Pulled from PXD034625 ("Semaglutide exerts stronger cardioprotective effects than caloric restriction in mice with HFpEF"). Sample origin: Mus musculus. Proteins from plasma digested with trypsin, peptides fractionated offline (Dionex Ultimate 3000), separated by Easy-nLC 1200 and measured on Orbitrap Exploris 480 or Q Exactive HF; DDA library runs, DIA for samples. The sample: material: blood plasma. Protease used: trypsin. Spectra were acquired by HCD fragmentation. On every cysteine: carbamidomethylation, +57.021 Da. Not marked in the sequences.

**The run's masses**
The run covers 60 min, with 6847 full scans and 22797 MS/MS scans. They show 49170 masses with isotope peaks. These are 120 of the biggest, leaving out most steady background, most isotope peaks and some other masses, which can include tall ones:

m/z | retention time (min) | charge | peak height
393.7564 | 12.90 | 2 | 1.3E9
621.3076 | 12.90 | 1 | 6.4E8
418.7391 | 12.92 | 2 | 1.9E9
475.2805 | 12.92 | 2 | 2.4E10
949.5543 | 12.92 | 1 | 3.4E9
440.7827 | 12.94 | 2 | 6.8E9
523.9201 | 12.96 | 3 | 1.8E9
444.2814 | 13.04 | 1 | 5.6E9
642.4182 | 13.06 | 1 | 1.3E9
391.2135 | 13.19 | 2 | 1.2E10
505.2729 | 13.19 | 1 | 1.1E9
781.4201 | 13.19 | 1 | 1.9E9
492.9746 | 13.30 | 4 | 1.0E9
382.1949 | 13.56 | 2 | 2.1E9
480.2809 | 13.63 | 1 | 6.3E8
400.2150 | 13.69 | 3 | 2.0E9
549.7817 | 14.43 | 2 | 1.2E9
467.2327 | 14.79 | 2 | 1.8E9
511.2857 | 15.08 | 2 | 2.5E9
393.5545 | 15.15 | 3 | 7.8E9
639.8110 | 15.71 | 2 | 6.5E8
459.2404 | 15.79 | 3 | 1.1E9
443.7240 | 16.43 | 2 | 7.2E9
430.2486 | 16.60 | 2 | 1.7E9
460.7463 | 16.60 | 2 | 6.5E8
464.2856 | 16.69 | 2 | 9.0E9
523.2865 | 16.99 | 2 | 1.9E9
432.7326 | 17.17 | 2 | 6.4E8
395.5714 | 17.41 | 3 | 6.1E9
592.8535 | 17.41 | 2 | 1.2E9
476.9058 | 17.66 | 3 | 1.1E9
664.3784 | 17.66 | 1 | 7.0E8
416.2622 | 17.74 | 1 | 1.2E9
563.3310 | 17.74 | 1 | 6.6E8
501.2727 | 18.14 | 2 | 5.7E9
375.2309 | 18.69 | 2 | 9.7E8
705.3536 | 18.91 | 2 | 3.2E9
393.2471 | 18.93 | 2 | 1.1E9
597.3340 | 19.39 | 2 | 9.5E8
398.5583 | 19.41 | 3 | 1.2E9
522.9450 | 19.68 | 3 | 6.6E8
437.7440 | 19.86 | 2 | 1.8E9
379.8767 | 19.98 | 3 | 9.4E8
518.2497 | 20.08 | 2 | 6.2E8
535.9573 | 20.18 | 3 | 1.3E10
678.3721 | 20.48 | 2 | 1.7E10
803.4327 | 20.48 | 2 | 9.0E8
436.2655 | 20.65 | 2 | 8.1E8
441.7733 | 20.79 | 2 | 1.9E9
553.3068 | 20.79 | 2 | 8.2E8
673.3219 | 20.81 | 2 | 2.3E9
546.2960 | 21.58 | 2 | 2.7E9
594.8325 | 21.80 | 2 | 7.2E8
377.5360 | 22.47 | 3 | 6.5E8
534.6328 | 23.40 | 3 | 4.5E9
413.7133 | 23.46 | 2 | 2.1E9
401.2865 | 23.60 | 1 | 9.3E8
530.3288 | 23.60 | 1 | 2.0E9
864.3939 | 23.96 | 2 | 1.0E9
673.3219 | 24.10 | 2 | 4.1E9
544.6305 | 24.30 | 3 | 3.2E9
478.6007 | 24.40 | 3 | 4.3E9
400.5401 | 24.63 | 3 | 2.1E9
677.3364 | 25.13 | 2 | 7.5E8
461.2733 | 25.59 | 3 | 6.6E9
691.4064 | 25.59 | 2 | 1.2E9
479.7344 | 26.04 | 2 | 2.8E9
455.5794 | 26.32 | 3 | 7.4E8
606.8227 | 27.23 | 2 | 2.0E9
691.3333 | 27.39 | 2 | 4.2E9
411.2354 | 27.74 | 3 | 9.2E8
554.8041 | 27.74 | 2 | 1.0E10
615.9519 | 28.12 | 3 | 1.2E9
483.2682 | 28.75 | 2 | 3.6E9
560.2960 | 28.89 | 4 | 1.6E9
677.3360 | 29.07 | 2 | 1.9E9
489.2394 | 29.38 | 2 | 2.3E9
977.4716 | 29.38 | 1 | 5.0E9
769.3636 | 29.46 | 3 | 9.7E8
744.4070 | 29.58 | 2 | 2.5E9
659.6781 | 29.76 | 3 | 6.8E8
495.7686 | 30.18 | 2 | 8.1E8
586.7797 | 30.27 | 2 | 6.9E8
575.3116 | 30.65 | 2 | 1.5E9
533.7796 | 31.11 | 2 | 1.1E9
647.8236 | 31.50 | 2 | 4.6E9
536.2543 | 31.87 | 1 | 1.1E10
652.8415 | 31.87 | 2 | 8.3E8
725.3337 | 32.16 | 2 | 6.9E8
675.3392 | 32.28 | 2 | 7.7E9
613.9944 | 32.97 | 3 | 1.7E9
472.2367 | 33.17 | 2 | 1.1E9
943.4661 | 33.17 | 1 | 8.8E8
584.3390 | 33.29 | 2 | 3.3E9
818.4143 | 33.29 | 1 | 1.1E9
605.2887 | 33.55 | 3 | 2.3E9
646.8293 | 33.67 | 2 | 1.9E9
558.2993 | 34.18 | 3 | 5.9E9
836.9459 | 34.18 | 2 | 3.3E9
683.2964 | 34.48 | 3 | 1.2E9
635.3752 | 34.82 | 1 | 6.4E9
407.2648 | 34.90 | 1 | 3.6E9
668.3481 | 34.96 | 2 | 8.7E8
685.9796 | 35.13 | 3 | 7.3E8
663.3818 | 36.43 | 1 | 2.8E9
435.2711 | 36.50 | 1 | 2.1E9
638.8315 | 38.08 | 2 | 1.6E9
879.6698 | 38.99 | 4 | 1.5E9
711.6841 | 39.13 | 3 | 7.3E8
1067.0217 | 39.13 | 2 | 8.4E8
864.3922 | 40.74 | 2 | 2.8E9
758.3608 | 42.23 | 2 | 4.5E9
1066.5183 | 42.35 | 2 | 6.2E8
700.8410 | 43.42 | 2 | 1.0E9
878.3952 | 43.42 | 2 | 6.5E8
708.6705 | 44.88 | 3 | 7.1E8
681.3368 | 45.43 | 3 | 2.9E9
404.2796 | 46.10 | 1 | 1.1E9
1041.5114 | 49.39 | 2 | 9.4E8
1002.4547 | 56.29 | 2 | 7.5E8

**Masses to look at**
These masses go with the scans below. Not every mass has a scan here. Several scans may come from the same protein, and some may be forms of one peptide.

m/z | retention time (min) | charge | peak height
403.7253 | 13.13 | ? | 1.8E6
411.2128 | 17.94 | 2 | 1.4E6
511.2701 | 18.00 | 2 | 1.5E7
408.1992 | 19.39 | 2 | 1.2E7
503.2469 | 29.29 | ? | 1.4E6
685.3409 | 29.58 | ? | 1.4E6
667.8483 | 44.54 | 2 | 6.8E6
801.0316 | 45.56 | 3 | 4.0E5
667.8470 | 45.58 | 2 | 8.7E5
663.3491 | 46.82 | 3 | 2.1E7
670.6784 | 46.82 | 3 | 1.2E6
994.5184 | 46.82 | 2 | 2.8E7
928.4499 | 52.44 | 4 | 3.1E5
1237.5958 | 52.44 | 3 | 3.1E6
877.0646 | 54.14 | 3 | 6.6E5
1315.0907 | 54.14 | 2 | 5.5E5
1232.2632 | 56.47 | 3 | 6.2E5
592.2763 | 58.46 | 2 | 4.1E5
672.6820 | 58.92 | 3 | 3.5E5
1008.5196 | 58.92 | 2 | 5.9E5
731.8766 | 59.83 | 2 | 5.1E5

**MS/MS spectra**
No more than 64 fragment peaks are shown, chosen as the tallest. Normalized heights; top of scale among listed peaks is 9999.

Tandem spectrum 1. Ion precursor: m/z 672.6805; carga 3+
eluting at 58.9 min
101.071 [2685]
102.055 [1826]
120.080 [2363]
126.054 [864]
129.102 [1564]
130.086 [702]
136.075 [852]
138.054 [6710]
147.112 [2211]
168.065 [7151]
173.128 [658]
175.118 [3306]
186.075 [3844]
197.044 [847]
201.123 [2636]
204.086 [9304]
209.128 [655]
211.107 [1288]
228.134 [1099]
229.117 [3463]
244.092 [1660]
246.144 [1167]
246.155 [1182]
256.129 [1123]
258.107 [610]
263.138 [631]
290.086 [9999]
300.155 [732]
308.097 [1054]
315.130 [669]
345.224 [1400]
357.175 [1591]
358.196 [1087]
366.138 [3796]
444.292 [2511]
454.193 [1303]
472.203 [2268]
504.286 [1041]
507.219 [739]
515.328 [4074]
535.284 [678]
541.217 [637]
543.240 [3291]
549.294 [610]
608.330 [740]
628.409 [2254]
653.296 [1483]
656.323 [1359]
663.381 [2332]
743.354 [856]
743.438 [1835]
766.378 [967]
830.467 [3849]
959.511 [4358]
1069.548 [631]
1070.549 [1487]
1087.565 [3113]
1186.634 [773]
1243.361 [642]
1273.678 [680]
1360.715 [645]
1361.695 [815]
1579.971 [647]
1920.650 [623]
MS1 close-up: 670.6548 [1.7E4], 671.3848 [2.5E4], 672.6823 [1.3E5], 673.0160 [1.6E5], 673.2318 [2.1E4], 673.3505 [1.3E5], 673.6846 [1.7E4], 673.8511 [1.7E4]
Hits:
#1 [Formyl]-TVQDALSSVQESDIAVVAR, 0.80
#2 T[Formyl]VQDALSSVQESDIAVVAR, 0.05
The doubt is over which residue is modified.
Explained peaks, assuming the first: 175.118 (y1), 246.155 (y2), 345.224 (y3), 444.292 (y4), 515.328 (y5), 628.409 (y6), 743.438 (y7), 830.467 (y8), 959.511 (y9), 1087.565 (y10), 1186.634 (y11), 1273.678 (y12), 1360.715 (y13), 229.117 (b2), 357.175 (b3), 472.203 (b4), 543.240 (b5), 656.323 (b6), 743.354 (b7), 1069.548 (y10-H2O), 1070.549 (y10-NH3), 535.284 (y10-H2O^2), 211.107 (b2-H2O), 454.193 (b4-H2O), 102.055 (a1), 201.123 (a2), 228.134 (int VQ), 244.092 (int QD), 258.107 (int QE), 300.155 (int DAL), 315.130 (int QDA), 101.071 (imm. Q)

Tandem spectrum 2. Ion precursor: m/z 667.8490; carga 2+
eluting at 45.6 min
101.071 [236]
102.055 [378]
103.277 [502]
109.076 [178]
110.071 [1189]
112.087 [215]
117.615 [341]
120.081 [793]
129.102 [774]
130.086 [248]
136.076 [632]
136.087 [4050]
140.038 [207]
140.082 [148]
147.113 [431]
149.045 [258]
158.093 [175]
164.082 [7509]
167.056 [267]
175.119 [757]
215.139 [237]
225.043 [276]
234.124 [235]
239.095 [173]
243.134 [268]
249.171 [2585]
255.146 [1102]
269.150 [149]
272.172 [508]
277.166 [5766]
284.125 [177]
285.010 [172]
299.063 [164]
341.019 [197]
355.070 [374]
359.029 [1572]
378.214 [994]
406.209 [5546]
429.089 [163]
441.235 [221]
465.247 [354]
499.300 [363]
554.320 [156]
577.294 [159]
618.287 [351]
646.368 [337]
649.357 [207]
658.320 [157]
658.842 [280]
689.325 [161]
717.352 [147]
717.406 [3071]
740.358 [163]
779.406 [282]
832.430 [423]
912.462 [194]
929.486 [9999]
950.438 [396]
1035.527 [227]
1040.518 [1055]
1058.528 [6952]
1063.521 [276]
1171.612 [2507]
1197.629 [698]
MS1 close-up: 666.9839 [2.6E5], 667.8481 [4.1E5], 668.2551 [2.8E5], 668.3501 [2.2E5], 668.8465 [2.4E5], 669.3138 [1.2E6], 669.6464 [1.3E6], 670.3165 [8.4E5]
Hits:
#1 [Delta:H(2)C(2)]-HLEPDAFGGLPR, 0.85
Explained peaks: 175.119 (y1), 272.172 (y2), 499.300 (y5), 646.368 (y6), 717.406 (y7), 832.430 (y8), 929.486 (y9), 465.247 (y9^2), 1058.528 (y10), 1171.612 (y11), 164.082 (b1), 277.166 (b2), 406.209 (b3), 618.287 (b5), 689.325 (b6), 950.438 (b9), 1063.521 (b10), 158.093 (y1-NH3), 255.146 (y2-NH3), 912.462 (y9-NH3), 1040.518 (y10-H2O), 136.087 (a1), 249.171 (a2), 378.214 (a3), 1035.527 (a10), 658.842 (prec-H2O^2), 215.139 (int LE-CO), 243.134 (int LE), 284.125 (int PDA), 102.055 (imm. E), 110.071 (imm. H), 112.087 (imm. R-NH3), 120.081 (imm. F)

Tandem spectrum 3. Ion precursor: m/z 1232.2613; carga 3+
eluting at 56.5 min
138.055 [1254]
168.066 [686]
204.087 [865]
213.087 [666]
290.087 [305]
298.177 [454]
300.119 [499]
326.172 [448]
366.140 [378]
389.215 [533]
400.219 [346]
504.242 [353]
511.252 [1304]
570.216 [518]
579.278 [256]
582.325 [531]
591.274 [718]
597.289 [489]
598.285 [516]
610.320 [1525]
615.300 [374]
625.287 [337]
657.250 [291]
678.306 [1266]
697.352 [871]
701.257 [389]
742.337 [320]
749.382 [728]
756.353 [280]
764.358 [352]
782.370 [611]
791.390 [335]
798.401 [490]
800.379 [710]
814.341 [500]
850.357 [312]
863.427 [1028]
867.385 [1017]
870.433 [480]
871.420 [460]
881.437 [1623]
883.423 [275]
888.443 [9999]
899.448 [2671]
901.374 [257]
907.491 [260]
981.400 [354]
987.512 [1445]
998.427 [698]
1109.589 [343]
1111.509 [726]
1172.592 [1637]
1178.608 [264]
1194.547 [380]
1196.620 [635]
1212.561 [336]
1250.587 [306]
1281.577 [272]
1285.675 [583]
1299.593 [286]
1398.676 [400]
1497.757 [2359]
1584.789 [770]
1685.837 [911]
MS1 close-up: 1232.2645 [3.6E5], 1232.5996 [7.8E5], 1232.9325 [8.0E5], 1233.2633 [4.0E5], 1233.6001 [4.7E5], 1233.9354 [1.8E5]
Hits:
#1 TTSPDLGQVPLSPDDNQMITSPDLGQVPLSSDNQK, 0.99
Explained peaks: 389.215 (y3), 504.242 (y4), 591.274 (y5), 678.306 (y6), 791.390 (y7), 888.443 (y8), 987.512 (y9), 1172.592 (y11), 1285.675 (y12), 1497.757 (y14), 749.382 (y14^2), 1584.789 (y15), 1685.837 (y16), 1398.676 (y26^2), 615.300 (b6), 800.379 (b8), 899.448 (b9), 1109.589 (b11), 1196.620 (b12), 870.433 (y8-H2O), 871.420 (y8-NH3), 597.289 (b6-H2O), 782.370 (b8-H2O), 881.437 (b9-H2O), 1178.608 (b12-H2O), 213.087 (int PD), 298.177 (int PLS), 300.119 (int SPD), 326.172 (int PDL), 511.252 (int PDLGQ), 570.216 (int PDDNQ), 610.320 (int PDLGQV), 625.287 (int PLSPDD), 701.257 (int PDDNQM)

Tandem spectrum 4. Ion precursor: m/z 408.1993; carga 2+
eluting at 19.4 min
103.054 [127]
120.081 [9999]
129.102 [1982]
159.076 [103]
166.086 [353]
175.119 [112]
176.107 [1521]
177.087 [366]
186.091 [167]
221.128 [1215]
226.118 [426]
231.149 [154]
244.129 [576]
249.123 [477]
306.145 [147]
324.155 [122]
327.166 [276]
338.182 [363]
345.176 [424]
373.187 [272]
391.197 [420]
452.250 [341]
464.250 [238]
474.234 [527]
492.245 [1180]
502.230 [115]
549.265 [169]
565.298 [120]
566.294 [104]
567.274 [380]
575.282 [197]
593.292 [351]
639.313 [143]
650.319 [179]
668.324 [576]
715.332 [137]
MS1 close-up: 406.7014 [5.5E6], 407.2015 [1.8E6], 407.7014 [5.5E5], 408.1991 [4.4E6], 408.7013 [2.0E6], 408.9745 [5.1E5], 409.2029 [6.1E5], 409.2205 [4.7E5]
Hits:
#1 FTDKFTG, 0.99
Explained peaks: 177.087 (y2), 324.155 (y3), 452.250 (y4), 567.274 (y5), 668.324 (y6), 249.123 (b2), 492.245 (b4), 639.313 (b5), 159.076 (y2-H2O), 306.145 (y3-H2O), 549.265 (y5-H2O), 650.319 (y6-H2O), 474.234 (b4-H2O), 221.128 (a2), 464.250 (a4), 244.129 (int DK), 327.166 (int TDK-H2O), 345.176 (int TDK), 391.197 (int DKF), 120.081 (imm. F)

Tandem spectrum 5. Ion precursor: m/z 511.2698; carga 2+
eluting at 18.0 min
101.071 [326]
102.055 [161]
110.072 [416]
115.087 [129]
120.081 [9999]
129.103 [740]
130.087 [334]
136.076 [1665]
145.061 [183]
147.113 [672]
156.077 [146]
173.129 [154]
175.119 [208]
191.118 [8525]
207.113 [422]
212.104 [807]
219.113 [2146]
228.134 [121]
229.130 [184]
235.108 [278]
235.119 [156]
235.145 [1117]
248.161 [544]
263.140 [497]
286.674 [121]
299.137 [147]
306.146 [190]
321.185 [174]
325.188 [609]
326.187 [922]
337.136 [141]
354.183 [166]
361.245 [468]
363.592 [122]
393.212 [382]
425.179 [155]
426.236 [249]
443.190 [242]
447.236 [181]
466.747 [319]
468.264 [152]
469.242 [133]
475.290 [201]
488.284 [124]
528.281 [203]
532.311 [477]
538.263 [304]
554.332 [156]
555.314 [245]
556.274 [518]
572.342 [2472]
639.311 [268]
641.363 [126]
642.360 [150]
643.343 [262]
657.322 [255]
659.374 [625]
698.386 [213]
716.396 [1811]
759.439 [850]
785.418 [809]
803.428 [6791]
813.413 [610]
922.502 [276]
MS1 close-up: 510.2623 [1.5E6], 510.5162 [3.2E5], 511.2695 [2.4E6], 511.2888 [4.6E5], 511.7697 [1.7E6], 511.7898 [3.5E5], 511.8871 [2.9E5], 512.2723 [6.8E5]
Hits:
#1 AFSGSPNLTK, 0.99
Explained peaks: 147.113 (y1), 248.161 (y2), 361.245 (y3), 475.290 (y4), 572.342 (y5), 286.674 (y5^2), 659.374 (y6), 716.396 (y7), 803.428 (y8), 219.113 (b2), 306.146 (b3), 129.103 (y1-H2O), 130.087 (y1-NH3), 554.332 (y5-H2O), 555.314 (y5-NH3), 641.363 (y6-H2O), 321.185 (y6-H2O^2), 698.386 (y7-H2O), 785.418 (y8-H2O), 393.212 (y8-H2O^2), 466.747 (y9-H2O^2), 191.118 (a2), 145.061 (int SG), 207.113 (int FS-CO), 212.104 (int PN), 228.134 (int NL), 235.108 (int FS), 299.137 (int SPN), 325.188 (int PNL), 426.236 (int PNLT), 120.081 (imm. F)

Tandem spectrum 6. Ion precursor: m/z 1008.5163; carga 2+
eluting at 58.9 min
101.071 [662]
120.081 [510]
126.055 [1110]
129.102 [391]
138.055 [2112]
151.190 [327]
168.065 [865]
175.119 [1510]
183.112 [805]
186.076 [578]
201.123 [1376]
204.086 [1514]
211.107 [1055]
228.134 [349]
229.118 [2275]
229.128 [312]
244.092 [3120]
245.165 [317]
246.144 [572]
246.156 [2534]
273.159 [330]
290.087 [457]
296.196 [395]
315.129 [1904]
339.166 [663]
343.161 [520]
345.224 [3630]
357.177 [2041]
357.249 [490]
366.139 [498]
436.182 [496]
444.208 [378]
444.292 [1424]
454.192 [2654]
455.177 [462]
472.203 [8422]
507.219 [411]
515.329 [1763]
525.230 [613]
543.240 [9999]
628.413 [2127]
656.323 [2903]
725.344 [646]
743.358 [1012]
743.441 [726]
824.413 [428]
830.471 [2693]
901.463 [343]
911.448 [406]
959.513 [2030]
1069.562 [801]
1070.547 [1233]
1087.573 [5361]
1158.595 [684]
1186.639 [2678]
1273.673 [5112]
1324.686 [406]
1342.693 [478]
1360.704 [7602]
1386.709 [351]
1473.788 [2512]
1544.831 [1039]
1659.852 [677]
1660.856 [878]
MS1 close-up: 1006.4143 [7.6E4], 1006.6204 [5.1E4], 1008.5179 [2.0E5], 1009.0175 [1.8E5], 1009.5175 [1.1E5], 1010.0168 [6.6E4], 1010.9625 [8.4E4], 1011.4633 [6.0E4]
Hits:
#1 [Formyl]-TVQDALSSVQESDIAVVAR, 0.55
#2 T[Formyl]VQDALSSVQESDIAVVAR, 0.25
The doubt is over which residue is modified.
Explained peaks, assuming the first: 175.119 (y1), 246.156 (y2), 345.224 (y3), 444.292 (y4), 515.329 (y5), 628.413 (y6), 743.441 (y7), 830.471 (y8), 959.513 (y9), 1087.573 (y10), 1186.639 (y11), 1273.673 (y12), 1360.704 (y13), 1473.788 (y14), 1544.831 (y15), 1659.852 (y16), 229.118 (b2), 357.177 (b3), 472.203 (b4), 543.240 (b5), 656.323 (b6), 743.358 (b7), 229.128 (y2-NH3), 1069.562 (y10-H2O), 1070.547 (y10-NH3), 1342.693 (y13-H2O), 211.107 (b2-H2O), 339.166 (b3-H2O), 454.192 (b4-H2O), 455.177 (b4-NH3), 525.230 (b5-H2O), 725.344 (b7-H2O), 911.448 (b9-H2O), 201.123 (a2), 444.208 (a4), 228.134 (int VQ), 244.092 (int QD), 315.129 (int QDA), 343.161 (int VQD), 101.071 (imm. Q), 1660.856 (y16 iso1)

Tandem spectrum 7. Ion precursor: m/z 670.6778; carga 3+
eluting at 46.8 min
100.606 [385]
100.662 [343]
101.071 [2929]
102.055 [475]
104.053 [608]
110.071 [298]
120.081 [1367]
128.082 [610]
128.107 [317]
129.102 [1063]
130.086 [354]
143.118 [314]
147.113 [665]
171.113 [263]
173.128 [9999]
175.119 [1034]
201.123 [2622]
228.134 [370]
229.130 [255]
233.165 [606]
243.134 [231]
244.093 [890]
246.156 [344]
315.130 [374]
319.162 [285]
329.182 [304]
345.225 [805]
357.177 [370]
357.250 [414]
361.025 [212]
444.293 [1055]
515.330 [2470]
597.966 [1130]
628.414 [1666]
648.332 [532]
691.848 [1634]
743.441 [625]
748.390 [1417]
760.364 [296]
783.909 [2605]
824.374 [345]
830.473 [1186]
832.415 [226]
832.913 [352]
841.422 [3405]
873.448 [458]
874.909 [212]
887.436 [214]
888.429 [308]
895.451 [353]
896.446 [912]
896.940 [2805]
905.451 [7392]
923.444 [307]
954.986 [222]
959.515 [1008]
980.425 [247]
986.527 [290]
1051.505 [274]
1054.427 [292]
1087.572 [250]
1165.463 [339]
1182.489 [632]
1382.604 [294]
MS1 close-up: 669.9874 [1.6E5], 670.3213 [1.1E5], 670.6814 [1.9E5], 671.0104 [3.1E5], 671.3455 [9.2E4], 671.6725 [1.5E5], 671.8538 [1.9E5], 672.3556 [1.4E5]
Hits: no reliable match

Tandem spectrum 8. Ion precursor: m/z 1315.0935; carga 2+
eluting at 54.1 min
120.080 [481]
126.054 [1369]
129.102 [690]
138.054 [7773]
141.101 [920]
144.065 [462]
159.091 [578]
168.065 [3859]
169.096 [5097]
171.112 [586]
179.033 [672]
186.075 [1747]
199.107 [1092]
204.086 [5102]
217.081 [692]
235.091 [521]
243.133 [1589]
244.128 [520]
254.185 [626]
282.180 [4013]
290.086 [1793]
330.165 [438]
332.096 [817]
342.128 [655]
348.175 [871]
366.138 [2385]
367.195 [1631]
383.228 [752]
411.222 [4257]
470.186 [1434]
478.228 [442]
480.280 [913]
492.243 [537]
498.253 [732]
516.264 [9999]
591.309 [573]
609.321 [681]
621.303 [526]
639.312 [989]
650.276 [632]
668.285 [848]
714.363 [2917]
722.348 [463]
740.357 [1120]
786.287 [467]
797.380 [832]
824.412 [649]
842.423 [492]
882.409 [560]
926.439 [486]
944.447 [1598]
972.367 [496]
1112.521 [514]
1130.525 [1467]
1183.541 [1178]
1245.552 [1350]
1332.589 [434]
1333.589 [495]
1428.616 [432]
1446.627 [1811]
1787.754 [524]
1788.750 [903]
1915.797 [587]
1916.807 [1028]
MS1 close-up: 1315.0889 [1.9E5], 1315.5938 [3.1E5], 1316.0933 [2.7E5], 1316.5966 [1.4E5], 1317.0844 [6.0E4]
Hits:
#1 FTDKFTGFWDSNPEDQPTPAIES, 0.99
Explained peaks: 235.091 (y2), 348.175 (y3), 516.264 (y5), 714.363 (y7), 842.423 (y8), 1183.541 (y11), 492.243 (b4), 639.312 (b5), 740.357 (b6), 797.380 (b7), 944.447 (b8), 1130.525 (b9), 1245.552 (b10), 1332.589 (b11), 1446.627 (b12), 1787.754 (b15), 1915.797 (b16), 217.081 (y2-H2O), 330.165 (y3-H2O), 498.253 (y5-H2O), 824.412 (y8-H2O), 621.303 (b5-H2O), 722.348 (b6-H2O), 926.439 (b8-H2O), 1112.521 (b9-H2O), 1428.616 (b12-H2O), 282.180 (int PAI), 342.128 (int PED), 367.195 (int PTPA), 383.228 (int TPAI), 411.222 (int PAIE), 470.186 (int PEDQ), 480.280 (int PTPAI), 609.321 (int PTPAIE), 668.285 (int PEDQPT), 120.080 (imm. F), 159.091 (imm. W), 1333.589 (b11 iso1), 1788.750 (b15 iso1), 1916.807 (b16 iso1)

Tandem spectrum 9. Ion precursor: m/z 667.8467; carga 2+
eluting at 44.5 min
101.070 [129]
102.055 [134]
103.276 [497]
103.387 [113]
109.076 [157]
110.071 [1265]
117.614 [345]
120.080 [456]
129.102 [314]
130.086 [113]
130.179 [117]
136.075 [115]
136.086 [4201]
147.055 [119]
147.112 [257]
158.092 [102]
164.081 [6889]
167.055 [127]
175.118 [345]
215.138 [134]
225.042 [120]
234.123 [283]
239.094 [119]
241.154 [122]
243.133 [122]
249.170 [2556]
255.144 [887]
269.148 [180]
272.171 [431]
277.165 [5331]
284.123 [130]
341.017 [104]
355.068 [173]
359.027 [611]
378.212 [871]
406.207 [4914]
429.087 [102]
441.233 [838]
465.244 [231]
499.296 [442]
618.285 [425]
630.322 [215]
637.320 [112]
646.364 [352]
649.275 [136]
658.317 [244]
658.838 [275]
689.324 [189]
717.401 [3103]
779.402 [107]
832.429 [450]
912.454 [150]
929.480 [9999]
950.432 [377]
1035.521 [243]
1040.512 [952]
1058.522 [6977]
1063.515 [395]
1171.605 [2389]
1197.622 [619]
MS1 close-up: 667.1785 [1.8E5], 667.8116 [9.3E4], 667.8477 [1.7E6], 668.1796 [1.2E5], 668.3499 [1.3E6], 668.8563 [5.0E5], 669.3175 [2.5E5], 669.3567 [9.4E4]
The same precursor as scan 2. Shared peaks include that scan's y5, y6, y7, y8, y9, y9^2, y10 and y11.
Hits:
#1 [Delta:H(2)C(2)]-HLEPDAFGGLPR, 0.80
Explained peaks: 175.118 (y1), 272.171 (y2), 499.296 (y5), 646.364 (y6), 717.401 (y7), 832.429 (y8), 929.480 (y9), 465.244 (y9^2), 1058.522 (y10), 1171.605 (y11), 164.081 (b1), 277.165 (b2), 406.207 (b3), 618.285 (b5), 689.324 (b6), 950.432 (b9), 1063.515 (b10), 158.092 (y1-NH3), 255.144 (y2-NH3), 912.454 (y9-NH3), 1040.512 (y10-H2O), 136.086 (a1), 249.170 (a2), 378.212 (a3), 1035.521 (a10), 658.838 (prec-H2O^2), 215.138 (int LE-CO), 243.133 (int LE), 284.123 (int PDA), 102.055 (imm. E), 110.071 (imm. H), 120.080 (imm. F)

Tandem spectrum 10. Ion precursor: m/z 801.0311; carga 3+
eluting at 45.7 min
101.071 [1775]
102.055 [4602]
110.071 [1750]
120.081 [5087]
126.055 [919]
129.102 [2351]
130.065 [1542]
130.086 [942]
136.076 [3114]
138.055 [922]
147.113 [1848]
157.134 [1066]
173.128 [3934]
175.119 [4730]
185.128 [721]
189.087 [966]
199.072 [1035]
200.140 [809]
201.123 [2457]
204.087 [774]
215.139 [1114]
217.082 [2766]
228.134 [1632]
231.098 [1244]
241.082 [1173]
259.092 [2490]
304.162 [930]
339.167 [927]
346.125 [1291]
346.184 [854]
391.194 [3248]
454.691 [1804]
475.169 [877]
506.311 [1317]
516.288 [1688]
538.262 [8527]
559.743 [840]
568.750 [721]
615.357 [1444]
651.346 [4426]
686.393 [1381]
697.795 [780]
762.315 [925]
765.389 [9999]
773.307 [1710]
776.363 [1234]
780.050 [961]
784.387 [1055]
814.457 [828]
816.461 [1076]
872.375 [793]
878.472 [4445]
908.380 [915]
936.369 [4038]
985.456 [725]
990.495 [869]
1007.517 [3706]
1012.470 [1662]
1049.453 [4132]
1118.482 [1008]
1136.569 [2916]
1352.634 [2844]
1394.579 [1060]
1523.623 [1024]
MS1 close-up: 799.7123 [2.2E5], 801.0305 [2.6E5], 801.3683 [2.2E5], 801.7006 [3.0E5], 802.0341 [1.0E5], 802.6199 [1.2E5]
Hits:
#1 TVM[Oxidation]AHGCYLSEEELNIFSER, 0.99
Explained peaks: 175.119 (y1), 304.162 (y2), 391.194 (y3), 538.262 (y4), 651.346 (y5), 765.389 (y6), 878.472 (y7), 1007.517 (y8), 1136.569 (y9), 1352.634 (y11), 201.123 (b2), 773.307 (b7), 936.369 (b8), 1049.453 (b9), 568.750 (b10^2), 1394.579 (b12), 697.795 (b12^2), 1523.623 (b13), 762.315 (b13^2), 990.495 (y8-NH3), 872.375 (b8-CH4SO), 985.456 (b9-CH4SO), 1118.482 (b10-H2O), 559.743 (b10-H2O^2), 173.128 (a2), 908.380 (a8), 189.087 (int SE-CO), 199.072 (int SE-H2O), 200.140 (int LN-CO), 217.082 (int SE), 228.134 (int LN), 231.098 (int EE-CO), 241.082 (int EE-H2O), 259.092 (int EE), 346.125 (int SEE), 475.169 (int SEEE), 102.055 (imm. E), 110.071 (imm. H), 120.081 (imm. F), 136.076 (imm. Y)

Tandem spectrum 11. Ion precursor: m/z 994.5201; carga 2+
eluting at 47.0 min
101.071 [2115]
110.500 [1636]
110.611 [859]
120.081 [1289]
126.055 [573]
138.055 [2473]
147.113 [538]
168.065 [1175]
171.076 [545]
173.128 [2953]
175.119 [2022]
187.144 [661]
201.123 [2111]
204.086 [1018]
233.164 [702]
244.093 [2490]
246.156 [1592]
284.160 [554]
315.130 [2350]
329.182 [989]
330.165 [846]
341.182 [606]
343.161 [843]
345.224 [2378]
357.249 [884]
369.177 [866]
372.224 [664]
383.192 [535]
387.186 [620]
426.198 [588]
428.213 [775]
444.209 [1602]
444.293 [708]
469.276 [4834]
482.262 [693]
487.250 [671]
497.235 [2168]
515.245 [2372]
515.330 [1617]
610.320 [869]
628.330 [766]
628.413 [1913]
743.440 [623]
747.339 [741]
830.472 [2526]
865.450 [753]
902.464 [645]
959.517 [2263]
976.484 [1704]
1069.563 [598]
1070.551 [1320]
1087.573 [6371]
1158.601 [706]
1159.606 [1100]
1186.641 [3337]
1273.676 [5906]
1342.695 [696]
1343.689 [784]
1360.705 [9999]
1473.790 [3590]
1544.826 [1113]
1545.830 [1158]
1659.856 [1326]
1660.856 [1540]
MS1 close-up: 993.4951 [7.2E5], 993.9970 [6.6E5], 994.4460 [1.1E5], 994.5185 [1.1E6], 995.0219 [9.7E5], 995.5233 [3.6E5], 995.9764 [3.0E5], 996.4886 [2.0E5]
Hits:
#1 TVQDALSSVQESDIAVVAR, 0.99
Explained peaks: 175.119 (y1), 246.156 (y2), 345.224 (y3), 444.293 (y4), 515.330 (y5), 628.413 (y6), 743.440 (y7), 830.472 (y8), 959.517 (y9), 1087.573 (y10), 1186.641 (y11), 1273.676 (y12), 1360.705 (y13), 1473.790 (y14), 1544.826 (y15), 1659.856 (y16), 201.123 (b2), 329.182 (b3), 444.209 (b4), 515.245 (b5), 628.330 (b6), 1069.563 (y10-H2O), 1070.551 (y10-NH3), 1342.695 (y13-H2O), 1343.689 (y13-NH3), 426.198 (b4-H2O), 497.235 (b5-H2O), 610.320 (b6-H2O), 173.128 (a2), 487.250 (a5), 244.093 (int QD), 315.130 (int QDA), 343.161 (int VQD), 387.186 (int DALS), 428.213 (int QDAL), 101.071 (imm. Q), 1545.830 (y15 iso1), 1660.856 (y16 iso1)

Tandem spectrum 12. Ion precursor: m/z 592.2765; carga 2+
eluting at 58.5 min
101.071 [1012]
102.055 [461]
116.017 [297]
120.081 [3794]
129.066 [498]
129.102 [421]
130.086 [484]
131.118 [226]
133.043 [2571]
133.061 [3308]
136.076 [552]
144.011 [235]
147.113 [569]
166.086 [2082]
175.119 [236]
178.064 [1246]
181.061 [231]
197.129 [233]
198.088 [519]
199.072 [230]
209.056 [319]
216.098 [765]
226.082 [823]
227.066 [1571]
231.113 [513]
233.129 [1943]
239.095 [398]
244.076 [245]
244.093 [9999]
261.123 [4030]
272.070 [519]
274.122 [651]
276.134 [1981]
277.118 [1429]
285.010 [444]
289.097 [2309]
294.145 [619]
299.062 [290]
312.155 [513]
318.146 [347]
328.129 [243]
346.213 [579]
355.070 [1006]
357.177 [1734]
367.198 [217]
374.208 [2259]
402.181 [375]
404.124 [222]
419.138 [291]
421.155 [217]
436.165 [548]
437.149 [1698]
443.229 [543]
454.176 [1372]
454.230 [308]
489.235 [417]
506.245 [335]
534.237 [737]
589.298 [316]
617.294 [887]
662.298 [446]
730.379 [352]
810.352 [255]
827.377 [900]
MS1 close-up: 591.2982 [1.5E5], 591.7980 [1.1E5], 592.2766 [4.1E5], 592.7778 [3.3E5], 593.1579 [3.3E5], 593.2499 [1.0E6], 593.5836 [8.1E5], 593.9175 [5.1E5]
Hits:
#1 DQLPYICQF, 0.99
Explained peaks: 166.086 (y1), 294.145 (y2), 454.176 (y3), 827.377 (y6), 244.093 (b2), 357.177 (b3), 454.230 (b4), 617.294 (b5), 730.379 (b6), 276.134 (y2-H2O), 277.118 (y2-NH3), 436.165 (y3-H2O), 437.149 (y3-NH3), 810.352 (y6-NH3), 226.082 (b2-H2O), 227.066 (b2-NH3), 216.098 (a2), 589.298 (a5), 233.129 (int PY-CO), 261.123 (int PY), 274.122 (int IC), 289.097 (int CQ), 374.208 (int LPY), 402.181 (int ICQ), 534.237 (int PYIC), 662.298 (int PYICQ), 101.071 (imm. Q), 120.081 (imm. F), 133.043 (imm. C(cam)), 136.076 (imm. Y)

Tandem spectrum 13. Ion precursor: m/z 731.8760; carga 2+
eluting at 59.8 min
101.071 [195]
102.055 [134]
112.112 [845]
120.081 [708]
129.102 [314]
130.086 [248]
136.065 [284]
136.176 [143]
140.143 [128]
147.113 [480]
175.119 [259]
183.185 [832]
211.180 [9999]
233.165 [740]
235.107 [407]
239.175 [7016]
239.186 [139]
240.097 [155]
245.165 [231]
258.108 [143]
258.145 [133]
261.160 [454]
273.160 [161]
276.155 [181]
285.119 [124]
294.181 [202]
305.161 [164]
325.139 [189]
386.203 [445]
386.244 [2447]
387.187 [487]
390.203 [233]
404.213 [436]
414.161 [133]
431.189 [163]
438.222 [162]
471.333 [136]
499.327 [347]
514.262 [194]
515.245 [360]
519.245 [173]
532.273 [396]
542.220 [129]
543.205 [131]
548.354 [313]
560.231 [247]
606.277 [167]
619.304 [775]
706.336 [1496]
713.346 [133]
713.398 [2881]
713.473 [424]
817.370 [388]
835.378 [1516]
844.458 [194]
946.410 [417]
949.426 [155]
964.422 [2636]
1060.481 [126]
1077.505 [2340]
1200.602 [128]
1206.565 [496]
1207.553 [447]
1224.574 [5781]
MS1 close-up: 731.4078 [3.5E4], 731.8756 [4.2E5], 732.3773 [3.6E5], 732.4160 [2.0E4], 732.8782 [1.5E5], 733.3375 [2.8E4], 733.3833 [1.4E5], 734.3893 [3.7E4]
Hits:
#1 [Delta:H(2)C(2)]-IVFLEESSQQEK, 0.70
Explained peaks: 147.113 (y1), 276.155 (y2), 404.213 (y3), 532.273 (y4), 619.304 (y5), 706.336 (y6), 835.378 (y7), 964.422 (y8), 1077.505 (y9), 1224.574 (y10), 239.175 (b2), 386.244 (b3), 499.327 (b4), 129.102 (y1-H2O), 130.086 (y1-NH3), 258.145 (y2-H2O), 386.203 (y3-H2O), 387.187 (y3-NH3), 514.262 (y4-H2O), 515.245 (y4-NH3), 817.370 (y7-H2O), 946.410 (y8-H2O), 1060.481 (y9-NH3), 1206.565 (y10-H2O), 1207.553 (y10-NH3), 112.112 (a1), 211.180 (a2), 471.333 (a4), 233.165 (int FL-CO), 240.097 (int QE-H2O), 258.108 (int QE), 261.160 (int FL), 390.203 (int FLE), 431.189 (int SSQQ), 519.245 (int FLEE), 101.071 (imm. Q), 102.055 (imm. E), 120.081 (imm. F)

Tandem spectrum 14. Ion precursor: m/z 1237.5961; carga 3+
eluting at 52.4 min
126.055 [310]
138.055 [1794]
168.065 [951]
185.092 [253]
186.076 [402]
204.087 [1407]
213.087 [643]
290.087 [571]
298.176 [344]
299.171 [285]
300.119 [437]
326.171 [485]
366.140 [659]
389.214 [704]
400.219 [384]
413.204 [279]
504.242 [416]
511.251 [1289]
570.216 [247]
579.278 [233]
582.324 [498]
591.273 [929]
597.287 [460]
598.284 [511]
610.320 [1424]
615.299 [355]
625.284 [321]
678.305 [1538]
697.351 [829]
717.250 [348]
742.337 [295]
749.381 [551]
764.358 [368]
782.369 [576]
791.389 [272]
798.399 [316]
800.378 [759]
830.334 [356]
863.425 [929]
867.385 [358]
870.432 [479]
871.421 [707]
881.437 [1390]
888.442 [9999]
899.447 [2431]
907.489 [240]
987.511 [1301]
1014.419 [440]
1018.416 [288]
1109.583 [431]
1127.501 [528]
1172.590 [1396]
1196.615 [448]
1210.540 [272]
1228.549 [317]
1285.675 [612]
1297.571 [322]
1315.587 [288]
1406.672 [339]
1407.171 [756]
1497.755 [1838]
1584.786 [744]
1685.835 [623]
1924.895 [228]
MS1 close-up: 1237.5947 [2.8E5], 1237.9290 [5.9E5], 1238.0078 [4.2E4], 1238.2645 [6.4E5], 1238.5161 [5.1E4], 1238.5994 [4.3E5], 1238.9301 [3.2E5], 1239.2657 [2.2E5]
Against scan 3, the neutral mass is about 16.00 Da heavier. Recurring here: scan 3's y8, y9, y11, y12, y14, y14^2, y15 and y16. Moved by the same mass, divided by the ion's charge: that scan's y26^2 to 1406.672.
Hits:
#1 TTSPDLGQVPLSPDDNQM[Oxidation]ITSPDLGQVPLSSDNQK, 0.99
Explained peaks: 389.214 (y3), 504.242 (y4), 591.273 (y5), 678.305 (y6), 791.389 (y7), 888.442 (y8), 987.511 (y9), 1172.590 (y11), 1285.675 (y12), 1497.755 (y14), 749.381 (y14^2), 1584.786 (y15), 1685.835 (y16), 1406.672 (y26^2), 615.299 (b6), 800.378 (b8), 899.447 (b9), 1109.583 (b11), 1196.615 (b12), 870.432 (y8-H2O), 871.421 (y8-NH3), 185.092 (b2-H2O), 597.287 (b6-H2O), 782.369 (b8-H2O), 881.437 (b9-H2O), 213.087 (int PD), 298.176 (int PLS), 299.171 (int LGQ), 300.119 (int SPD), 326.171 (int PDL), 413.204 (int SPDL), 511.251 (int PDLGQ), 570.216 (int PDDNQ), 610.320 (int PDLGQV), 625.284 (int PLSPDD), 717.250 (int PDDNQM[Oxidation]), 1407.171 (y26^2 iso1)

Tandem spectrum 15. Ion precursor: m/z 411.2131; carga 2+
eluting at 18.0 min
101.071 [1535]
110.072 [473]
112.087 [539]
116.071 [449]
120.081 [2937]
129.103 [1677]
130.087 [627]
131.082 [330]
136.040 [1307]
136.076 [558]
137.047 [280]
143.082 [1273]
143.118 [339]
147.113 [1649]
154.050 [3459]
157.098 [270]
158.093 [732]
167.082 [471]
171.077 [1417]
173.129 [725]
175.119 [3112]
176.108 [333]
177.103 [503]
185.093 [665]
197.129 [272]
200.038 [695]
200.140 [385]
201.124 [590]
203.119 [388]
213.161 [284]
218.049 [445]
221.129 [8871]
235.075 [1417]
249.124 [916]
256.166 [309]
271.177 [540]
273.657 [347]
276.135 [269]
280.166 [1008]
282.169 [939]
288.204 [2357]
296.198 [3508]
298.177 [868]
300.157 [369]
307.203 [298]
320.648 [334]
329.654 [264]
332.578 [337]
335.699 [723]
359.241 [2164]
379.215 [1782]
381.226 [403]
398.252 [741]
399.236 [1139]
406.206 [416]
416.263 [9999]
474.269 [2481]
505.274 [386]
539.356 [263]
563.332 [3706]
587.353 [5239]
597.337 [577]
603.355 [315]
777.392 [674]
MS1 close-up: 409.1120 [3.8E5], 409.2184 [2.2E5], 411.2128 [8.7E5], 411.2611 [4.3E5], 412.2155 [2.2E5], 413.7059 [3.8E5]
Hits:
#1 SM[Oxidation]LDAIR, 0.99
Explained peaks: 175.119 (y1), 288.204 (y2), 359.241 (y3), 474.269 (y4), 587.353 (y5), 235.075 (b2), 158.093 (y1-NH3), 271.177 (y2-NH3), 171.077 (b2-CH4SO), 379.215 (prec-CH4SO^2), 300.157 (int LDA), 112.087 (imm. R-NH3)

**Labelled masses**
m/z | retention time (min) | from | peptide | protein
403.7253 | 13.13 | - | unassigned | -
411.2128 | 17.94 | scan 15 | SM[Oxidation]LDAIR | Gda
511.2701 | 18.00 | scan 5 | AFSGSPNLTK | Cpn2
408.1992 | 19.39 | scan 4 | FTDKFTG | Apoc3
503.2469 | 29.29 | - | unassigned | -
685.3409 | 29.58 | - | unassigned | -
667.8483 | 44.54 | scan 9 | [Delta:H(2)C(2)]-HLEPDAFGGLPR (uncertain) | Cpn2, if the peptide is right
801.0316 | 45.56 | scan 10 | TVM[Oxidation]AHGCYLSEEELNIFSER | Gda
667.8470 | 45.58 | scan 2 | [Delta:H(2)C(2)]-HLEPDAFGGLPR | Cpn2
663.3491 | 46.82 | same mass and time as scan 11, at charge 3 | TVQDALSSVQESDIAVVAR | Apoc3
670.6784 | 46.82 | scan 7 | unassigned | -
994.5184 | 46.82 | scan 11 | TVQDALSSVQESDIAVVAR | Apoc3
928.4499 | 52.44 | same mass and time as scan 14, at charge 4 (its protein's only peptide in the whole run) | TTSPDLGQVPLSPDDNQM[Oxidation]ITSPDLGQVPLSSDNQK | F5 (rests on one peptide)
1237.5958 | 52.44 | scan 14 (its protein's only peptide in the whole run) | TTSPDLGQVPLSPDDNQM[Oxidation]ITSPDLGQVPLSSDNQK | F5 (rests on one peptide)
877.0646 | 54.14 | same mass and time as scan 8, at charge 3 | FTDKFTGFWDSNPEDQPTPAIES | Apoc3
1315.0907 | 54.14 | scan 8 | FTDKFTGFWDSNPEDQPTPAIES | Apoc3
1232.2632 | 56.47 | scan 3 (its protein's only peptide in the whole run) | TTSPDLGQVPLSPDDNQMITSPDLGQVPLSSDNQK | F5 (rests on one peptide)
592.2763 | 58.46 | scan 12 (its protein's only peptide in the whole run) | DQLPYICQF | Clec3b (rests on one peptide)
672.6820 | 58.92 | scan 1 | [Formyl]-TVQDALSSVQESDIAVVAR (site uncertain) | Apoc3
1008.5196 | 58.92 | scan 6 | [Formyl]-TVQDALSSVQESDIAVVAR (site uncertain) | Apoc3
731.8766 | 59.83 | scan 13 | [Delta:H(2)C(2)]-IVFLEESSQQEK (uncertain) | Gda, if the peptide is right

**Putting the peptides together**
- Scans 1, 4, 6, 8 and 11: 3 peptides of Apolipoprotein C-III (Apoc3, P33622). These scans cover residues 42-60 and 77-99 of its 99 residues.
- Scans 2 and 5: 2 peptides of Carboxypeptidase N subunit 2 (Cpn2, Q9DBB9). These scans cover residues 68-77 and 87-98 of its 547 residues. Scan 9 may belong here too.
- Scans 10 and 15: 2 peptides of Guanine deaminase (Gda, Q9R111). These scans cover residues 275-294 and 338-344 of its 454 residues. Scan 13 may belong here too.